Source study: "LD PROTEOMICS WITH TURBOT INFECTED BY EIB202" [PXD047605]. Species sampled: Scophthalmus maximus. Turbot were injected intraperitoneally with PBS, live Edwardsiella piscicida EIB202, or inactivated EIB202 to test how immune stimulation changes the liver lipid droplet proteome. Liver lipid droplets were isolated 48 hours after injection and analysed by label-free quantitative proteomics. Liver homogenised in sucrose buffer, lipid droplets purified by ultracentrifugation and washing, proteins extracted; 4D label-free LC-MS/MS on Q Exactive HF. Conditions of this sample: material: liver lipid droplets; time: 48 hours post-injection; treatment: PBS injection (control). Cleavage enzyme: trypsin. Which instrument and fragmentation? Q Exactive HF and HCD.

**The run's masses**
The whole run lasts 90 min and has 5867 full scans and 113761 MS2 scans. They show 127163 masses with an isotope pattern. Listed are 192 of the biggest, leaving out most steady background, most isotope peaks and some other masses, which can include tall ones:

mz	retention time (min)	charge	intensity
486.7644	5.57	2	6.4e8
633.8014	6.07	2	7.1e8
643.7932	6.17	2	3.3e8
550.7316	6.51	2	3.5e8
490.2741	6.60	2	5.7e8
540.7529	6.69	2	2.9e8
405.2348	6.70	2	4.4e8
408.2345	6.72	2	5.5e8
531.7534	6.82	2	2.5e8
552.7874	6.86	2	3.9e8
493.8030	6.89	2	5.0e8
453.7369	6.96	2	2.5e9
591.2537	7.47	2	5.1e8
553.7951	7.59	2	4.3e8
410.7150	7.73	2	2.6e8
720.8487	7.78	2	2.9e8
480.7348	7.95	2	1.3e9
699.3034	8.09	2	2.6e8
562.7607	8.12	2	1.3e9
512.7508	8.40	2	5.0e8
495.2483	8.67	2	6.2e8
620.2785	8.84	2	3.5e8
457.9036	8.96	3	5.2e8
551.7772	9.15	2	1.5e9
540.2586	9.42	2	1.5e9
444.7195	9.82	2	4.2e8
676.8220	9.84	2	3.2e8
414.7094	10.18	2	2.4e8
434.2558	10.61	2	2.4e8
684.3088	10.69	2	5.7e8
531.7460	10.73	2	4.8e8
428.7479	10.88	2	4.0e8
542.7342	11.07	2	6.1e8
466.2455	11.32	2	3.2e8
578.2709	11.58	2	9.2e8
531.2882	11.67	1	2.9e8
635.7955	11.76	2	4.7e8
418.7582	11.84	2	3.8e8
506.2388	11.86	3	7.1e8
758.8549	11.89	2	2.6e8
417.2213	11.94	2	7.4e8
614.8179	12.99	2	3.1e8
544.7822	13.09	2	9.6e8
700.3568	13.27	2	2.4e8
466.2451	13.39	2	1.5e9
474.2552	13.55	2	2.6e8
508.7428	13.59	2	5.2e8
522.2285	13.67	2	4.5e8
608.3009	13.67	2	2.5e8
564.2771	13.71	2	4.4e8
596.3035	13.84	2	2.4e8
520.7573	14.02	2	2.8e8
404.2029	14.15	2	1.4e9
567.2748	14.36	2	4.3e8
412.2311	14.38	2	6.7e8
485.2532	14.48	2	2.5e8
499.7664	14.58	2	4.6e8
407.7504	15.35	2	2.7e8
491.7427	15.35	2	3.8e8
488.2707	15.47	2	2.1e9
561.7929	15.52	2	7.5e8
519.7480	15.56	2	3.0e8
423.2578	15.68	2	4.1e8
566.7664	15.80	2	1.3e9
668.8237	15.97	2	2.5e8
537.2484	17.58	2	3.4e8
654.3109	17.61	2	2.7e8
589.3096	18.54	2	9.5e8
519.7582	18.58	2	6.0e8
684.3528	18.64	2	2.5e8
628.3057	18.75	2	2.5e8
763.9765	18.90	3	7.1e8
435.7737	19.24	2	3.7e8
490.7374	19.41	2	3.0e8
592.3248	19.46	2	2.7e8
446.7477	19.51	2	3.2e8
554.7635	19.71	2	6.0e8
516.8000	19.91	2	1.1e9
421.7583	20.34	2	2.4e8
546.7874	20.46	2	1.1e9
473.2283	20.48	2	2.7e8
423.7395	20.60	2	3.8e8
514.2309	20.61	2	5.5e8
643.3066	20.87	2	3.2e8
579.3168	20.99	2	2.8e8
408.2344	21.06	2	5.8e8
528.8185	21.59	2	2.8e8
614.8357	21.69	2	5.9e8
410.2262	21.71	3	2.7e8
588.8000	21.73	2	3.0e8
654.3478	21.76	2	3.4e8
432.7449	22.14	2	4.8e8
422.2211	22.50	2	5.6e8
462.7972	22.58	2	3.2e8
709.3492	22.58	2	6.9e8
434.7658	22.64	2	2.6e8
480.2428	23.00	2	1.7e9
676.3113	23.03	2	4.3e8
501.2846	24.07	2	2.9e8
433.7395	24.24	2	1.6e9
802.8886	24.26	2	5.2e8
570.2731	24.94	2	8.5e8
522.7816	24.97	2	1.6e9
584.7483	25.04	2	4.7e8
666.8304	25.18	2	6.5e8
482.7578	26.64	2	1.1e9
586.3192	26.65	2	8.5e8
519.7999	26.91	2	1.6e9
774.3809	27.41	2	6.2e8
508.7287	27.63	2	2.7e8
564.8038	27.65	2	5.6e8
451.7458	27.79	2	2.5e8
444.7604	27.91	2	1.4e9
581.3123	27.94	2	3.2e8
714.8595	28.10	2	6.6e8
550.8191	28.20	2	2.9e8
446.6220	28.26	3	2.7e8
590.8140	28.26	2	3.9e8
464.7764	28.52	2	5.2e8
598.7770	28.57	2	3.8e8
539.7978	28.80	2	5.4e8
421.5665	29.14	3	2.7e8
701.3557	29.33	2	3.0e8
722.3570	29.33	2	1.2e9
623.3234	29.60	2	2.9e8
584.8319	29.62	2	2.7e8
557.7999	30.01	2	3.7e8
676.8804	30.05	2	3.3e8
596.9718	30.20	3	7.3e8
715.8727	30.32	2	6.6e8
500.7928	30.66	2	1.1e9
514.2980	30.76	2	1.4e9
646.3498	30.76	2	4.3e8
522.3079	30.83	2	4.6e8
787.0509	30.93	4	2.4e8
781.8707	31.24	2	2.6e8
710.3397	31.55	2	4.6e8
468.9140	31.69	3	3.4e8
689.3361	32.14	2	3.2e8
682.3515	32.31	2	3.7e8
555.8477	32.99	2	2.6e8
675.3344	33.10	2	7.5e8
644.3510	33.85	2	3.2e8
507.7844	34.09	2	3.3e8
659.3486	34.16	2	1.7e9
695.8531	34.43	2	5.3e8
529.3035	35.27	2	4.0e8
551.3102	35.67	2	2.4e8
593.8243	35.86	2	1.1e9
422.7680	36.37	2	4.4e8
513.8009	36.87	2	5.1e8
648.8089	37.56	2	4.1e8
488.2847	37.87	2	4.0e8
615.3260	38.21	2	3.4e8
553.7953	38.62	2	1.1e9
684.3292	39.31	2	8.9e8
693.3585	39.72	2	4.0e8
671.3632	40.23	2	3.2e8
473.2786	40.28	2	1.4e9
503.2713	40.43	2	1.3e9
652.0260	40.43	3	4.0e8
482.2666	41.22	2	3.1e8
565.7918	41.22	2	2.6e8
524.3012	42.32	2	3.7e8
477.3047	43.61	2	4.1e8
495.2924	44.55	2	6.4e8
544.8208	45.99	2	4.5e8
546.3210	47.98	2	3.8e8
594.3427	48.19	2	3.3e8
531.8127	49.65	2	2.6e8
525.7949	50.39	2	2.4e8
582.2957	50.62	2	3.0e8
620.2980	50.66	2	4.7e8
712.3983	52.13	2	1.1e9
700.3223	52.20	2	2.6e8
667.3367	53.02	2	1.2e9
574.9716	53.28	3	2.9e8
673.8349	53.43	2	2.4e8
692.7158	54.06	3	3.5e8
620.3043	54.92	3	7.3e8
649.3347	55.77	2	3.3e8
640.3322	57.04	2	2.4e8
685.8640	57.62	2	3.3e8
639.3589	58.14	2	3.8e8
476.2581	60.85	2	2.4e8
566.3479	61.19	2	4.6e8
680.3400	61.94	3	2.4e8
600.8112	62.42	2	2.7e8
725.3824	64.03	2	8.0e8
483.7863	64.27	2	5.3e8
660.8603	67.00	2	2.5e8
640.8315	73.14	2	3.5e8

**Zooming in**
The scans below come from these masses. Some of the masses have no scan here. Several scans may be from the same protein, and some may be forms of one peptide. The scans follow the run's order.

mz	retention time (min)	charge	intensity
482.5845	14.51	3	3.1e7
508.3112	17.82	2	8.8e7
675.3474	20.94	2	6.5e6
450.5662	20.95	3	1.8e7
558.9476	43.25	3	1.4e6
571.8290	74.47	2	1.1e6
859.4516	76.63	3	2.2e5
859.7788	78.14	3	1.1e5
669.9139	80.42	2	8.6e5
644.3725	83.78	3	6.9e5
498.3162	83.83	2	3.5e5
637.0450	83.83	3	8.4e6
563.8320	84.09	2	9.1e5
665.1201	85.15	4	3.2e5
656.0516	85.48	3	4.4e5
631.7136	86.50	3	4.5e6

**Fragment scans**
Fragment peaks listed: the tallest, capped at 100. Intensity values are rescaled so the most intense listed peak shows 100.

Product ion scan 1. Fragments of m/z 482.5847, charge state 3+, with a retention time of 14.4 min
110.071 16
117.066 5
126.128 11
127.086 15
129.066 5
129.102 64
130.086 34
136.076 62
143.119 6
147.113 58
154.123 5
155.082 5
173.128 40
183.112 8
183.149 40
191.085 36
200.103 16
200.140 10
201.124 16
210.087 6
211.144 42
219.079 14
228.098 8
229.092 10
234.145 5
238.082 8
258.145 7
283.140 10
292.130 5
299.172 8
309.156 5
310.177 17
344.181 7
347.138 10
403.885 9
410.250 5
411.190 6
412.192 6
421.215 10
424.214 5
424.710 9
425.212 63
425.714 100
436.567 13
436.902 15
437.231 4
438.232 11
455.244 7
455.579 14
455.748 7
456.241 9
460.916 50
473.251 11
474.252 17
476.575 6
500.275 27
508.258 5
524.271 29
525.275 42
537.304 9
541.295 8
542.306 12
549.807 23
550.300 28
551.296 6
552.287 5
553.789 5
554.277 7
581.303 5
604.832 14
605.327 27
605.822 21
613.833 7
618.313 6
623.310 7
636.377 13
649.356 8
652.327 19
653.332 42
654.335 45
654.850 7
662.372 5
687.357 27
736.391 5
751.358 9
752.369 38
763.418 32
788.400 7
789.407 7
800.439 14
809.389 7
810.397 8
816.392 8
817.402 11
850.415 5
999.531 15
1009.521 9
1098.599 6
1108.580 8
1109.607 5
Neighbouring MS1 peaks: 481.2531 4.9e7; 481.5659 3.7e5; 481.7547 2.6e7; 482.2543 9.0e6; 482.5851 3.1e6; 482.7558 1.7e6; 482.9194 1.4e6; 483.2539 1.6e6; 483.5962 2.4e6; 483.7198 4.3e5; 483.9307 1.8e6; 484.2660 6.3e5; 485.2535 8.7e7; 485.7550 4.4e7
Putative IDs:
#1 M[+15.9949]AQVAQIHFQQK as its M+1 isotope (prob. 99%)
Matched peaks:
110.07 H immonium
129.10 y1-H2O
130.09 y1-NH3
147.11 y1
155.08 b2-CH4SO
191.09 a2
219.08 b2
258.15 y2-NH3
283.14 b3-CH4SO
299.17 int AQV
344.18 y5++
347.14 b3
456.24 y7-NH3++
460.92 precursor-CH4SO+++
476.58 precursor-NH3+++
500.28 y8++
541.30 y9-NH3++
549.81 y9++
550.30 y4
581.30 b6-CH4SO
605.33 y10-NH3++
613.83 y10++
649.36 y11++
687.36 y5
800.44 y6
999.53 y8
1098.60 y9

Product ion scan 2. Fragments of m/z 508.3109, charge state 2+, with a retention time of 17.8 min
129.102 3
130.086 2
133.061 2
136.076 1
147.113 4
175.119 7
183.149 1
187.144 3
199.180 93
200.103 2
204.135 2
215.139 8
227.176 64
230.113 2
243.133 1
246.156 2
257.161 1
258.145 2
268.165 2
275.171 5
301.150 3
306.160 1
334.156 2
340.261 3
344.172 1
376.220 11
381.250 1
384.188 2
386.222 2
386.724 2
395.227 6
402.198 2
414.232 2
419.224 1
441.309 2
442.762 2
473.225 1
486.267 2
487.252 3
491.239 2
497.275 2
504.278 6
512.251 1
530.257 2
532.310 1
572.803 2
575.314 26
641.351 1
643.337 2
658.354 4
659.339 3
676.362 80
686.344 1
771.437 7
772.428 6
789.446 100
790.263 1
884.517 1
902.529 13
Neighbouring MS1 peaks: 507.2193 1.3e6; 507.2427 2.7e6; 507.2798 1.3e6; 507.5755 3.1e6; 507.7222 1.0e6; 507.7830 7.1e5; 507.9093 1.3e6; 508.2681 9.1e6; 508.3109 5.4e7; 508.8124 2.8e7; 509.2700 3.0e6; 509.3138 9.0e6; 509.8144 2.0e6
Putative IDs:
#1 LLITAQTQK (prob. 99%)
Matched peaks:
129.10 y1-H2O
130.09 y1-NH3
147.11 y1
187.14 int IT-CO
199.18 a2
200.10 int AQ
215.14 int IT
227.18 b2
230.11 int QT
257.16 y2-H2O
258.15 y2-NH3
275.17 y2
301.15 int TAQ
340.26 b3
376.22 y3
386.22 y7-H2O++
395.23 y7++
402.20 int TAQT
414.23 int ITAQ
441.31 b4
442.76 y8-H2O++
486.27 y4-H2O
487.25 y4-NH3
504.28 y4
575.31 y5
658.35 y6-H2O
659.34 y6-NH3
676.36 y6
771.44 y7-H2O
789.45 y7
884.52 y8-H2O
902.53 y8

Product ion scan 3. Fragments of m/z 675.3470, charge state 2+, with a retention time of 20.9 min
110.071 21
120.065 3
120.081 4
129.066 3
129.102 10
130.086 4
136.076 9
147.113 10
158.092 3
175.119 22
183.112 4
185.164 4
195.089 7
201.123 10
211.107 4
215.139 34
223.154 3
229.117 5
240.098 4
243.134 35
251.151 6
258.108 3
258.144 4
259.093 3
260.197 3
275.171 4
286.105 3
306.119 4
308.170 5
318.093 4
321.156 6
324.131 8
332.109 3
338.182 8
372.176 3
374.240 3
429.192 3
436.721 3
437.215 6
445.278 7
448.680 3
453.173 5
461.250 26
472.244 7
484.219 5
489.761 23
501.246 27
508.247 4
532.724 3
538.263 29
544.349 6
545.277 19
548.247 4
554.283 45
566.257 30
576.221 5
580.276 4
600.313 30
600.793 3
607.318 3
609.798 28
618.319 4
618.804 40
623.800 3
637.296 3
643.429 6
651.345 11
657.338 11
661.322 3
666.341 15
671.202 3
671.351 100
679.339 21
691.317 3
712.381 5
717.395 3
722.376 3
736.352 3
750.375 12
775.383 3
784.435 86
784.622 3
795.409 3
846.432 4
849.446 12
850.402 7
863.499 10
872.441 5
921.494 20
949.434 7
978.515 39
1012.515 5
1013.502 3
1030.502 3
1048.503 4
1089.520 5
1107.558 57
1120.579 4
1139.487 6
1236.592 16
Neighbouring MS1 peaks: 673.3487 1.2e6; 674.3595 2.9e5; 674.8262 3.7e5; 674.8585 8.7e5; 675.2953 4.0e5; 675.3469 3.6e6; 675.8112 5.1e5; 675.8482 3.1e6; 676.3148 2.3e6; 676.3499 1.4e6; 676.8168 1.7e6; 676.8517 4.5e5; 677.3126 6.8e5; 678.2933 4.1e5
Putative IDs:
#1 IEEGHLAVYYR (prob. 99%)
Matched peaks:
110.07 H immonium
136.08 Y immonium
158.09 y1-NH3
175.12 y1
195.09 int GH
215.14 a2
223.15 int HL-CO
243.13 b2
251.15 int HL
259.09 int EE
306.12 int EGH-H2O
308.17 int GHL
321.16 y2-NH3
324.13 int EGH
338.18 y2
372.18 b3
437.22 int EGHL
453.17 int EEGH
461.25 y7++
484.22 y3-NH3
489.76 y8++
501.25 y3
538.26 a5
545.28 y9-H2O++
548.25 b5-H2O
554.28 y9++
566.26 b5
600.31 y4
609.80 y10-H2O++
618.80 y10++
651.35 a6
666.34 precursor-H2O++
671.35 y5
679.34 b6
750.38 b7
784.44 y6
849.45 b8
921.49 y7
978.52 y8
1012.52 b9
1107.56 y9
1236.59 y10
Further peaks fit a co-eluting peptide: EVEQGYVVAVQK (2+, m/z 674.86): y1 147.11, b2 229.12, y2 275.17, y3 374.24, y4 445.28, y5 544.35, y8 863.50

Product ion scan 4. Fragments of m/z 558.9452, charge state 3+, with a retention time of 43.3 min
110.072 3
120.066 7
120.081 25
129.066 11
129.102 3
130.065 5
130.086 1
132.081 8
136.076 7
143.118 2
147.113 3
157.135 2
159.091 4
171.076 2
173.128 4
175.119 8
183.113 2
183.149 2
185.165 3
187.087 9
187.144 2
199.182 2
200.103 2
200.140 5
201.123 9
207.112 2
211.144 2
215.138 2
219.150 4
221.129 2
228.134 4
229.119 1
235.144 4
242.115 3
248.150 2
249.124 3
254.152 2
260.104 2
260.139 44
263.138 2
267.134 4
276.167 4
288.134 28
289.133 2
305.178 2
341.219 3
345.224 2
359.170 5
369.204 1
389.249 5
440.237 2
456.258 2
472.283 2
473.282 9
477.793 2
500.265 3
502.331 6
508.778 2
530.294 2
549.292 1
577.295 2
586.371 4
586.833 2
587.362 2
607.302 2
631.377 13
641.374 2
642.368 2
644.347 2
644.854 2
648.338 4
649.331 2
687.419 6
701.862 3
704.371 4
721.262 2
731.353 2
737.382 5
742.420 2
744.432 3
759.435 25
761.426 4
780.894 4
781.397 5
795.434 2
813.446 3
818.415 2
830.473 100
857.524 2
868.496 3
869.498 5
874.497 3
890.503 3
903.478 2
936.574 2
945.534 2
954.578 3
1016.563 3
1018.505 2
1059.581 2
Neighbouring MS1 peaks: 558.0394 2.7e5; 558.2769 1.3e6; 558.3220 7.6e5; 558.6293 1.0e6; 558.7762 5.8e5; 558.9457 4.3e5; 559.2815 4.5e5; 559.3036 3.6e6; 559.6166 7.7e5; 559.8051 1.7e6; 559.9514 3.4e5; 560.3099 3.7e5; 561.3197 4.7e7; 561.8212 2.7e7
Putative IDs:
#1 DLNC[+57.0215]M[+15.9949]APGLTIQAVR (prob. 90%)
Matched peaks:
175.12 y1
201.12 a2
229.12 b2
345.22 y3
456.26 y4-NH3
473.28 y4
477.79 y9++
586.37 y5
586.83 y11++
687.42 y6
721.26 b6
857.52 y8
936.57 y9-H2O
954.58 y9
Further peaks fit a co-eluting peptide: TWAQELLTR (2+, m/z 559.30): y2 276.17, b2 288.13, y3 389.25, y5 631.38, y6 759.44, y7 830.47, y8 1016.56

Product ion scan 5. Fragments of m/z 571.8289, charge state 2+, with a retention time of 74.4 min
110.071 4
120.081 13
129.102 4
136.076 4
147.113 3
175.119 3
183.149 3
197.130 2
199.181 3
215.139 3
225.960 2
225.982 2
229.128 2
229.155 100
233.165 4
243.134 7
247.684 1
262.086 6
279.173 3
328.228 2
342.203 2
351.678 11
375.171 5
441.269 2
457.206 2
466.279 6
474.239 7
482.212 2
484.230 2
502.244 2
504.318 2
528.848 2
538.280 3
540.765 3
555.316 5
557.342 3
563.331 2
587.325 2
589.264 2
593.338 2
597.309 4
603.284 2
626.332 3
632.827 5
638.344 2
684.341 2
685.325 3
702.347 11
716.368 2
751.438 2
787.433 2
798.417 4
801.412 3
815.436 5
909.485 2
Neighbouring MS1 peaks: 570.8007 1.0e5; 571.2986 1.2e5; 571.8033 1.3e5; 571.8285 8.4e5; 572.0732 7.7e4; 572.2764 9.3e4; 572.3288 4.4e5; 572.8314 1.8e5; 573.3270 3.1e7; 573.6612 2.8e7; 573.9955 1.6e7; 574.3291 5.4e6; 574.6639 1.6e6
Putative IDs:
#1 IEVVNM[+15.9949]LVPL (prob. 99%)
Matched peaks:
197.13 int VP
215.14 a2
229.16 y2
243.13 b2
262.09 int NM[+15.9949]
328.23 y3
342.20 b3
375.17 int NM[+15.9949]L
441.27 b4
474.24 int VNM[+15.9949]L
538.28 b5-NH3
555.32 b5
684.34 b6-H2O
685.33 b6-NH3
702.35 b6
751.44 b7-CH4SO
798.42 b7-NH3
815.44 b7

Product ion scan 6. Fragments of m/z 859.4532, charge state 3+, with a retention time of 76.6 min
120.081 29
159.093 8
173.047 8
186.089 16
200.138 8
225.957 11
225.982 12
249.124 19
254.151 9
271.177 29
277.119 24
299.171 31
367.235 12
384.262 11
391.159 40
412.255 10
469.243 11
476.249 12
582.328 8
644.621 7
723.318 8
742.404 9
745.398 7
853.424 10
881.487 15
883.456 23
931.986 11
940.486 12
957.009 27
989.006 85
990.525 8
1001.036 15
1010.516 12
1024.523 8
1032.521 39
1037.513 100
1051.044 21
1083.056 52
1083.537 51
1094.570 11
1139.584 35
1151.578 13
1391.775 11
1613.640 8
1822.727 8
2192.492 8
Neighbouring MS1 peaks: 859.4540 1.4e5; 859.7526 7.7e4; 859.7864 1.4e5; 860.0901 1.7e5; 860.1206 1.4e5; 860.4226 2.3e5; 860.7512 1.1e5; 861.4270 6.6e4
Putative IDs:
#1 GGALLTSPNGPGYHIM[+15.9949]LPFITTFR (prob. 90%)
Matched peaks:
120.08 F immonium
186.09 b3
271.18 a4
299.17 b4
384.26 a5
412.26 b5
582.33 b7-H2O
881.49 y7
883.46 y15++
940.49 y16++
957.01 y17-CH4SO++
989.01 y17++
1032.52 y18++
1051.04 y19-CH4SO++
1083.06 y19++
1139.58 y20++

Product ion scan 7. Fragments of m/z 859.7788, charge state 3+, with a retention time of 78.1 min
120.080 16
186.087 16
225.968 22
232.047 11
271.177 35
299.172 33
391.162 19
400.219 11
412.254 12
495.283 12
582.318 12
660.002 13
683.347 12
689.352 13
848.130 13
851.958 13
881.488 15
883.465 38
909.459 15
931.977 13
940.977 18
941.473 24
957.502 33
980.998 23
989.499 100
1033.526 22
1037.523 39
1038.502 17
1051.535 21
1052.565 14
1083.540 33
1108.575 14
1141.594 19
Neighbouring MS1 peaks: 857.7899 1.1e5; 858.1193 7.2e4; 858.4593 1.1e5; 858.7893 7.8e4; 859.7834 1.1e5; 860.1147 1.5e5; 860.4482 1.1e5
Relative to scan 6, the neutral mass is about 0.98 Da heavier. Recurring here: scan 6's b3, b4, b5, y7 and y15++. Moved by the same mass, divided by the ion's charge: that scan's y16++ to 940.98, y17++ to 989.50, y19++ to 1083.54.
Putative IDs:
#1 GGALLTSPN[+0.9840]GPGYHIM[+15.9949]LPFITTFR (prob. 85%)
Matched peaks:
120.08 F immonium
186.09 b3
271.18 a4
299.17 b4
412.25 b5
582.32 b7-H2O
881.49 y7
883.47 y15++
931.98 y16-H2O++
940.98 y16++
941.47 y16++ M+1
957.50 y17-CH4SO++
981.00 y17-NH3++
989.50 y17++
1051.54 y19-CH4SO++
1083.54 y19++
1141.59 y9

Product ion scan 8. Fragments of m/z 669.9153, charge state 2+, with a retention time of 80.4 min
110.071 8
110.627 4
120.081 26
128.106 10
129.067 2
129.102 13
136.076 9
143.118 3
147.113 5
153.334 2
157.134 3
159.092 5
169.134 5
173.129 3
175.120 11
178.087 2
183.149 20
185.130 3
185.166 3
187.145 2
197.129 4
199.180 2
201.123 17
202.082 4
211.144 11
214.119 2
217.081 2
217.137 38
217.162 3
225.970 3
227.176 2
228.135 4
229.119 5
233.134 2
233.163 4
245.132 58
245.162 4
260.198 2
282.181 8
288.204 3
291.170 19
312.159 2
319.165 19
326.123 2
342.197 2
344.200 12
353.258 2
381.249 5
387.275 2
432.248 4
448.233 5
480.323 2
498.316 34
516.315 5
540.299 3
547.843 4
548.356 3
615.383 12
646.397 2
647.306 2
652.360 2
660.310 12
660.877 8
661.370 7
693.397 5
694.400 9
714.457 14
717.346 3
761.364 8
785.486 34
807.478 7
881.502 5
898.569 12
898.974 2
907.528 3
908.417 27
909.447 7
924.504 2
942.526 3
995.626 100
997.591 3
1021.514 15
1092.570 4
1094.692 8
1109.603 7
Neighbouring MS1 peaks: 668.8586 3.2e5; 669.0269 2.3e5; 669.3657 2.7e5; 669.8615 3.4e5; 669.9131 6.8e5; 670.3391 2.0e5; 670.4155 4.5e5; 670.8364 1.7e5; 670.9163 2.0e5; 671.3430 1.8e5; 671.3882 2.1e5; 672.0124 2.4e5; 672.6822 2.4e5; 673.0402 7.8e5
Putative IDs:
#1 MLVPLAVVEIVR (prob. 99%)
Matched peaks:
157.13 int LA-CO
169.13 int VP-CO
175.12 y1
183.15 int PL-CO
185.13 int LA
197.13 int VP
201.12 int VE-CO
211.14 int PL
217.14 a2
229.12 int VE
245.13 b2
282.18 int PLA
344.20 b3
381.25 int VPLA
387.28 y3
498.32 y9++
516.32 y4
547.84 y10++
615.38 y5
714.46 y6
785.49 y7
898.57 y8
995.63 y9
1094.69 y10

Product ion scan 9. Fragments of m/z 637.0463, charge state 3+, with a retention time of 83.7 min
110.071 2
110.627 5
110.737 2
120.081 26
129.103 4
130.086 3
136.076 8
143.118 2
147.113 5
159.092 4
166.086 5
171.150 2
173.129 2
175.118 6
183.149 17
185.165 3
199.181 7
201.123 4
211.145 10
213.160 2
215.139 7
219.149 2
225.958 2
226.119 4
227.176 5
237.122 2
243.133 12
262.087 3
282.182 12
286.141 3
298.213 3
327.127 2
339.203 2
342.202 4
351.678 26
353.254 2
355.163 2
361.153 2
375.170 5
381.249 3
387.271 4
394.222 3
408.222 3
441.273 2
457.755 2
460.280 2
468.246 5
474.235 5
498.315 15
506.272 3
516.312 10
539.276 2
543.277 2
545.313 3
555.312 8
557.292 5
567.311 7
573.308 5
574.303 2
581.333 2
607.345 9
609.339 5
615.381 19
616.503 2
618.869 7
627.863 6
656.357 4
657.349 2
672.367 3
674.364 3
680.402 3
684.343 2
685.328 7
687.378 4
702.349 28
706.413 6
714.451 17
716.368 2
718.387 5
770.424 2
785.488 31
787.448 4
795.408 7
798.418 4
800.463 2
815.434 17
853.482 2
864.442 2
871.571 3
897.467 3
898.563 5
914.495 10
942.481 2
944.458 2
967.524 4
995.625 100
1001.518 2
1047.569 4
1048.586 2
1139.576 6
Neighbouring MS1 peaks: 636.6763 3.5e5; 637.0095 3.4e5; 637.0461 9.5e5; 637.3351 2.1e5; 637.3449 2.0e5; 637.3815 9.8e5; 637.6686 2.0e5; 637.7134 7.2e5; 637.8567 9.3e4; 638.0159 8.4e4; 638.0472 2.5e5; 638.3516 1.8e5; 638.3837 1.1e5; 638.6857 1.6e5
Compared with scan 5, this peptide measures about 766.47 Da heavier. The peaks in common include scan 5's b2, b3, b4, b5, b6 and b7. Shifted by that mass: scan 5's y2 to 995.63 (y9 here).
Putative IDs:
#1 IEVVNM[+15.9949]LVPLAVVEIVR (prob. 99%)
Matched peaks:
175.12 y1
183.15 int PL-CO
185.17 int LV-CO
211.15 int PL
213.16 int LV
215.14 a2
243.13 b2
262.09 int NM[+15.9949]
282.18 int PLA
342.20 b3
361.15 int VNM[+15.9949]
375.17 int NM[+15.9949]L
381.25 int VPLA
387.27 y3
441.27 b4
474.24 int VNM[+15.9949]L
498.32 y9++
516.31 y4
555.31 b5
615.38 y5
684.34 b6-H2O
685.33 b6-NH3
702.35 b6
714.45 y6
785.49 y7
815.43 b7
897.47 b8-NH3
898.56 y8
914.50 b8
995.63 y9
Further peaks fit a co-eluting peptide: LSAGEVVIGDGGFVFALEK (3+, m/z 636.68): y1 147.11, b2 201.12, b6 557.29, y5 607.35, b7 656.36, y6 706.41, y7 853.48, y9 967.52, y11 1139.58

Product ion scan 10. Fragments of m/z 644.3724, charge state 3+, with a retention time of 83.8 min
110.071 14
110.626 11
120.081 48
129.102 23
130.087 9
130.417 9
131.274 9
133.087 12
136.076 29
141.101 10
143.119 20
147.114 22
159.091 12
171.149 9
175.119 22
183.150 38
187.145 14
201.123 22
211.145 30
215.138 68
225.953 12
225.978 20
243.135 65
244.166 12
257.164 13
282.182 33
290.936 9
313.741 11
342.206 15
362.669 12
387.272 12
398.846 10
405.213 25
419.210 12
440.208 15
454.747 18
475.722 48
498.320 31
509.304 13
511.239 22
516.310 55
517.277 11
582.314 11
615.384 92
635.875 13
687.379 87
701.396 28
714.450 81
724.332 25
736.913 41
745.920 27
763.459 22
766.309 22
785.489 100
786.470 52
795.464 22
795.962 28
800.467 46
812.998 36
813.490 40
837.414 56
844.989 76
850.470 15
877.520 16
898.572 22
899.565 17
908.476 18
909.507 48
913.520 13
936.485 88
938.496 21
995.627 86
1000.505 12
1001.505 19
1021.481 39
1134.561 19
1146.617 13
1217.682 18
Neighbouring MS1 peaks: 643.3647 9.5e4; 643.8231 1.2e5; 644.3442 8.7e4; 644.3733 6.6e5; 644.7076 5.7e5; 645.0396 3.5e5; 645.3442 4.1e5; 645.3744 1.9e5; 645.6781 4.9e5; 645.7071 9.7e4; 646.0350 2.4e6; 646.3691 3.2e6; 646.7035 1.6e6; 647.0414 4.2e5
Putative IDs: not identified

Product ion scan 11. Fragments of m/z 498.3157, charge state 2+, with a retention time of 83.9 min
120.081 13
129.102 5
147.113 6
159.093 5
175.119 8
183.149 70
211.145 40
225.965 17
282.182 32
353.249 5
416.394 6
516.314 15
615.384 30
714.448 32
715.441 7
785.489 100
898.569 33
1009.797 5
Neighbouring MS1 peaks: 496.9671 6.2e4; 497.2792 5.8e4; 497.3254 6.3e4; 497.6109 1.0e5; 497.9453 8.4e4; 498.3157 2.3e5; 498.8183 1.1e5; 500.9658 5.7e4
Against scan 8, this peptide measures about 343.20 Da lighter. The peaks in common include that scan's y1, y4, y5, y6, y7 and y8.
Putative IDs:
#1 PLAVVEIVR (prob. 99%)
Matched peaks:
175.12 y1
183.15 a2
211.15 b2
282.18 b3
516.31 y4
615.38 y5
714.45 y6
785.49 y7
898.57 y8

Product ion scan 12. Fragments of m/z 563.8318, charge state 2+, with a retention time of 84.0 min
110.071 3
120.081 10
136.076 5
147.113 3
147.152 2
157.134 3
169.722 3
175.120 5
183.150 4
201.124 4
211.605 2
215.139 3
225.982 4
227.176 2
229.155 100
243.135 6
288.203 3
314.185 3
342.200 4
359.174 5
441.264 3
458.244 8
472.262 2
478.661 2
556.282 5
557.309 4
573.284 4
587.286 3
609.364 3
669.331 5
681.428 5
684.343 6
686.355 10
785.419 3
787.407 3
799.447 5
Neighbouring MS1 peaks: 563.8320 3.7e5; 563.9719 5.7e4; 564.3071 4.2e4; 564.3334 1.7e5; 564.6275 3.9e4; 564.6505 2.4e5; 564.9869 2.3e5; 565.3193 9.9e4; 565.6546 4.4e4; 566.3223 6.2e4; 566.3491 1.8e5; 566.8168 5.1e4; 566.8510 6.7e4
Relative to scan 5, this peptide measures about 15.99 Da lighter. The peaks in common include that scan's b2, b3, b4 and y2. Shifted by that mass: that scan's b6 to 686.36, b7 to 799.45.
Putative IDs:
#1 IEVVNMLVPL (prob. 99%)
Matched peaks:
215.14 a2
229.16 y2
243.14 b2
342.20 b3
359.17 int NML
441.26 b4
458.24 int VNML
669.33 b6-NH3
686.36 b6
799.45 b7

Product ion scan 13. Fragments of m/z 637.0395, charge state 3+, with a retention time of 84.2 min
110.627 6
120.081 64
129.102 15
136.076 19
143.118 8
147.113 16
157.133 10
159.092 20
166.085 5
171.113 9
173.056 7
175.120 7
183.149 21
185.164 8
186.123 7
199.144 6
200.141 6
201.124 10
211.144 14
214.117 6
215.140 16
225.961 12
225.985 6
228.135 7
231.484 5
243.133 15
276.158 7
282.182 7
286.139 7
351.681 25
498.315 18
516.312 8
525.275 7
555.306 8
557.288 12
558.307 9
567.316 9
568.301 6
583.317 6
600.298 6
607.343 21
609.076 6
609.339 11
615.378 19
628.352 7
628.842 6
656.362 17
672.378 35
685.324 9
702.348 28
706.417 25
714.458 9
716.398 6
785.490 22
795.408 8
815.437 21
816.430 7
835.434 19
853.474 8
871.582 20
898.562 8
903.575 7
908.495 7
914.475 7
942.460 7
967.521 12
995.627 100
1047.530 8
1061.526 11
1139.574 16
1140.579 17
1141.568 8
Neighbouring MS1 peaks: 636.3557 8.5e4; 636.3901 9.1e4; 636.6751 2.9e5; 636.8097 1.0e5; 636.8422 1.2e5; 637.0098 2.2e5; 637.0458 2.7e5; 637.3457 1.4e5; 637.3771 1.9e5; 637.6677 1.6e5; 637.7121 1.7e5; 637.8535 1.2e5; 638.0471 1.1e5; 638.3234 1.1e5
The same precursor as scan 9. Recurring here: that scan's y1, y4, y5, y6, y7, y8, y9 and y9++.
Putative IDs:
#1 IEVVNM[+15.9949]LVPLAVVEIVR (prob. 90%)
Matched peaks:
175.12 y1
215.14 a2
243.13 b2
282.18 int PLA
498.32 y9++
516.31 y4
555.31 b5
615.38 y5
685.32 b6-NH3
702.35 b6
714.46 y6
785.49 y7
815.44 b7
898.56 y8
995.63 y9
Further peaks fit a co-eluting peptide: LSAGEVVIGDGGFVFALEK (3+, m/z 636.68): y1 147.11, b2 201.12, b6 557.29, y5 607.34, b7 656.36, y9 967.52, y11 1139.57

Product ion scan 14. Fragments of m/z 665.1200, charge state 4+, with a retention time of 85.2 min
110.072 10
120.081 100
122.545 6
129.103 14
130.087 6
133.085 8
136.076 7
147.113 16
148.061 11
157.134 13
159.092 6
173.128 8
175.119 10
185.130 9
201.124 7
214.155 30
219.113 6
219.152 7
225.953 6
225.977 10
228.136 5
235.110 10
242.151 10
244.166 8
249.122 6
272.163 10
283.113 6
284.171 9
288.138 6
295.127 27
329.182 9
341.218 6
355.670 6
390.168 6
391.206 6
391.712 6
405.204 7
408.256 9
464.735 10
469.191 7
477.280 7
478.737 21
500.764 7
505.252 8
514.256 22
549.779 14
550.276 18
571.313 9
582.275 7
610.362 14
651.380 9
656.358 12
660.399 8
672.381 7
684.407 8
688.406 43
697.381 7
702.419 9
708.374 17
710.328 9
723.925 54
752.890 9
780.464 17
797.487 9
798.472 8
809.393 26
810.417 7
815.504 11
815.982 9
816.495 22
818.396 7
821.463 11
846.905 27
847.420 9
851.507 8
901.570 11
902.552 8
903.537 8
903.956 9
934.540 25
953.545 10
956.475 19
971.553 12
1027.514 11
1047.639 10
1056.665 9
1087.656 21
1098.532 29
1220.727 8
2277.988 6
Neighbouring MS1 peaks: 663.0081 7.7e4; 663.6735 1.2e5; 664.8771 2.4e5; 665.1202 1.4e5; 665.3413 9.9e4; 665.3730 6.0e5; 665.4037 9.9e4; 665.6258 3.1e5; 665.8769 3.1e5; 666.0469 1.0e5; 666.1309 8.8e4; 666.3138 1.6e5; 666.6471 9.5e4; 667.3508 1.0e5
Putative IDs:
#1 TM[+15.9949]PHVGAVFAAIAGVTAILLHSSIHK (prob. 99%)
Matched peaks:
110.07 H immonium
120.08 F immonium
129.10 y1-H2O
130.09 y1-NH3
147.11 y1
157.13 int AI-CO
173.13 int VT-CO
185.13 int AI
201.12 int VT
219.11 int FA
228.14 int VGA
242.15 int IAG
272.16 int VTA
284.17 y2
329.18 int AGVT
341.22 int IAGV
355.67 b7++
391.21 int PHVG
405.20 b8++
478.74 b9++
505.25 b10-H2O++
514.26 b10++
549.78 b11++
550.28 b11++ M+1
571.31 y5
582.28 b5
610.36 y11++
651.38 y12-NH3++
688.41 y13++
708.37 y6
710.33 b7
723.93 y14++
780.46 y15++
809.39 b8
815.98 y16++
821.46 y7
851.51 y17++
934.54 y8
956.48 b9
1027.51 b10
1047.64 y9
1098.53 b11

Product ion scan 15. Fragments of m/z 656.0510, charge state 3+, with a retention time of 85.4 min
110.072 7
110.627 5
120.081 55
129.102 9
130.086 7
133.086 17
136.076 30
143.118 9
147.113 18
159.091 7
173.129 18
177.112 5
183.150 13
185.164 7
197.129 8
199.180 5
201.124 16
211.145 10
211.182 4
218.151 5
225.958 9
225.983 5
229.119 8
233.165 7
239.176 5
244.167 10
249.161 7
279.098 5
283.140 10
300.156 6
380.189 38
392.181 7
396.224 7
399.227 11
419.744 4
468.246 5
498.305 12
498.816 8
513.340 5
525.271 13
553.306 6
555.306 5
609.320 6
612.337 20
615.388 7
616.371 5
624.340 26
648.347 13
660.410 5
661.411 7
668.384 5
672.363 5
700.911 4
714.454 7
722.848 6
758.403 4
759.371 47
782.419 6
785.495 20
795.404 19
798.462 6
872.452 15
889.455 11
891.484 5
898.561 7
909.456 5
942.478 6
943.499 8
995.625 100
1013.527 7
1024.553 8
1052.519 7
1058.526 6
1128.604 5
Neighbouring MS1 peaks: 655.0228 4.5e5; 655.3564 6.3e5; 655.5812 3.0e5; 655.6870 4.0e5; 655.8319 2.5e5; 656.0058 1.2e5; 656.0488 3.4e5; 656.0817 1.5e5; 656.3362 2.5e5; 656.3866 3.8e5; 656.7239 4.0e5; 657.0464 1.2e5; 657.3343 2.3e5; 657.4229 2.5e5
Relative to scan 9, the neutral mass is about 57.01 Da heavier. Recurring here: scan 9's y5, y6, y7, y8 and y9. Shifted by that mass: scan 9's b5 to 612.34, b6 to 759.37, b7 to 872.45.
Putative IDs:
#1 [+57.0215]-IEVVNM[+15.9949]LVPLAVVEIVR (prob. 70%)
Matched peaks:
143.12 a1
300.16 b2
399.23 b3
498.31 y4-H2O
612.34 b5
615.39 y5
714.45 y6
759.37 b6
785.50 y7
872.45 b7
898.56 y8
995.63 y9

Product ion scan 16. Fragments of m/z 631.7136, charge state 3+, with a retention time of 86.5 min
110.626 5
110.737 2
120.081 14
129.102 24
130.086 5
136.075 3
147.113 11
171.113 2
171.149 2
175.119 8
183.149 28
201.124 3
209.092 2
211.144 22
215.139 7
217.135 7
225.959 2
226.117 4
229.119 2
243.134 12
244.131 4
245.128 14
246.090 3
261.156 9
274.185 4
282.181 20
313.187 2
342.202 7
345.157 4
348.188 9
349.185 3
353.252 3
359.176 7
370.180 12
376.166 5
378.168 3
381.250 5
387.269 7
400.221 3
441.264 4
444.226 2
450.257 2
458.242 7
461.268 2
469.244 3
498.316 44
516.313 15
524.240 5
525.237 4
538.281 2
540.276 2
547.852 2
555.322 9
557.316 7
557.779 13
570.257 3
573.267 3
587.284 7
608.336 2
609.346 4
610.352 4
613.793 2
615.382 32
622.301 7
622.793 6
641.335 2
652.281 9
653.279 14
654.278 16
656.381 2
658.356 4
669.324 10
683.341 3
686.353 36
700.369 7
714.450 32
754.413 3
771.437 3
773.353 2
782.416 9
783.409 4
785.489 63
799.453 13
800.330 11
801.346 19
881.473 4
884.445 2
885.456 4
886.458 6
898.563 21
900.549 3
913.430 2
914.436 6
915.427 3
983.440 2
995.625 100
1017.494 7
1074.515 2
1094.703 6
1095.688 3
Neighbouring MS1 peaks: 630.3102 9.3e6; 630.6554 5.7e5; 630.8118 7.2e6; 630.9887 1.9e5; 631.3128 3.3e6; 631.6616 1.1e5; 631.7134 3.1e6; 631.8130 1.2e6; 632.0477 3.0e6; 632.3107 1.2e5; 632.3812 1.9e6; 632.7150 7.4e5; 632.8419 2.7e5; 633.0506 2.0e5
Compared with scan 13, the neutral mass is about 15.98 Da lighter. Shared peaks include scan 13's y1, y4, y5, y6, y7, y8, y9 and y9++.
Putative IDs:
#1 IEVVNMLVPLAVVEIVR (prob. 99%)
Matched peaks:
171.11 int AV
175.12 y1
183.15 int PL-CO
201.12 int EV-CO
211.14 int PL
215.14 a2
229.12 int EV
243.13 b2
246.09 int NM
274.19 y2
282.18 int PLA
313.19 int VVN
342.20 b3
345.16 int VNM
359.18 int NML
381.25 int VPLA
387.27 y3
444.23 int VVNM
458.24 int VNML
498.32 y9++
516.31 y4
538.28 b5-NH3
547.85 y10++
615.38 y5
658.36 a6
669.32 b6-NH3
686.35 b6
714.45 y6
782.42 b7-NH3
785.49 y7
881.47 b8-NH3
898.56 y8
995.63 y9
1094.70 y10

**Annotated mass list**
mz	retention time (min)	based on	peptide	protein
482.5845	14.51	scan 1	M[+15.9949]AQVAQIHFQQK as its M+1 isotope	erlin1
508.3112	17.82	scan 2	LLITAQTQK	erlin1
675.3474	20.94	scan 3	IEEGHLAVYYR	erlin1
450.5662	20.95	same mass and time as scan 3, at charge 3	IEEGHLAVYYR	erlin1
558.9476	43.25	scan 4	DLNC[+57.0215]M[+15.9949]APGLTIQAVR	erlin1
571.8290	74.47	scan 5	IEVVNM[+15.9949]LVPL	erlin1
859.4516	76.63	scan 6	GGALLTSPNGPGYHIM[+15.9949]LPFITTFR	erlin1
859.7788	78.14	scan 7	GGALLTSPN[+0.9840]GPGYHIM[+15.9949]LPFITTFR	erlin1
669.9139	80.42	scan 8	MLVPLAVVEIVR	erlin1
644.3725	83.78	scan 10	unassigned	-
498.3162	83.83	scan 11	PLAVVEIVR	erlin1
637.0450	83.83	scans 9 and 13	IEVVNM[+15.9949]LVPLAVVEIVR	erlin1
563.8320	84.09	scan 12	IEVVNMLVPL	erlin1
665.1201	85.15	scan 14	TM[+15.9949]PHVGAVFAAIAGVTAILLHSSIHK	erlin1
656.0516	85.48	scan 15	[+57.0215]-IEVVNM[+15.9949]LVPLAVVEIVR (uncertain)	erlin1, if the peptide is right
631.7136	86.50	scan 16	IEVVNMLVPLAVVEIVR	erlin1

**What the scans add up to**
- Scans 1, 2, 3, 4, 5, 6, 7, 8, 9, 11, 12, 13, 14 and 16: 10 peptides of Erlin-1 (erlin1, A0A8D3BXW9). These scans cover residues 2-62, 91-107, 157-171, 195-203 and 223-234 of its 345 residues. Scan 15 may belong here too.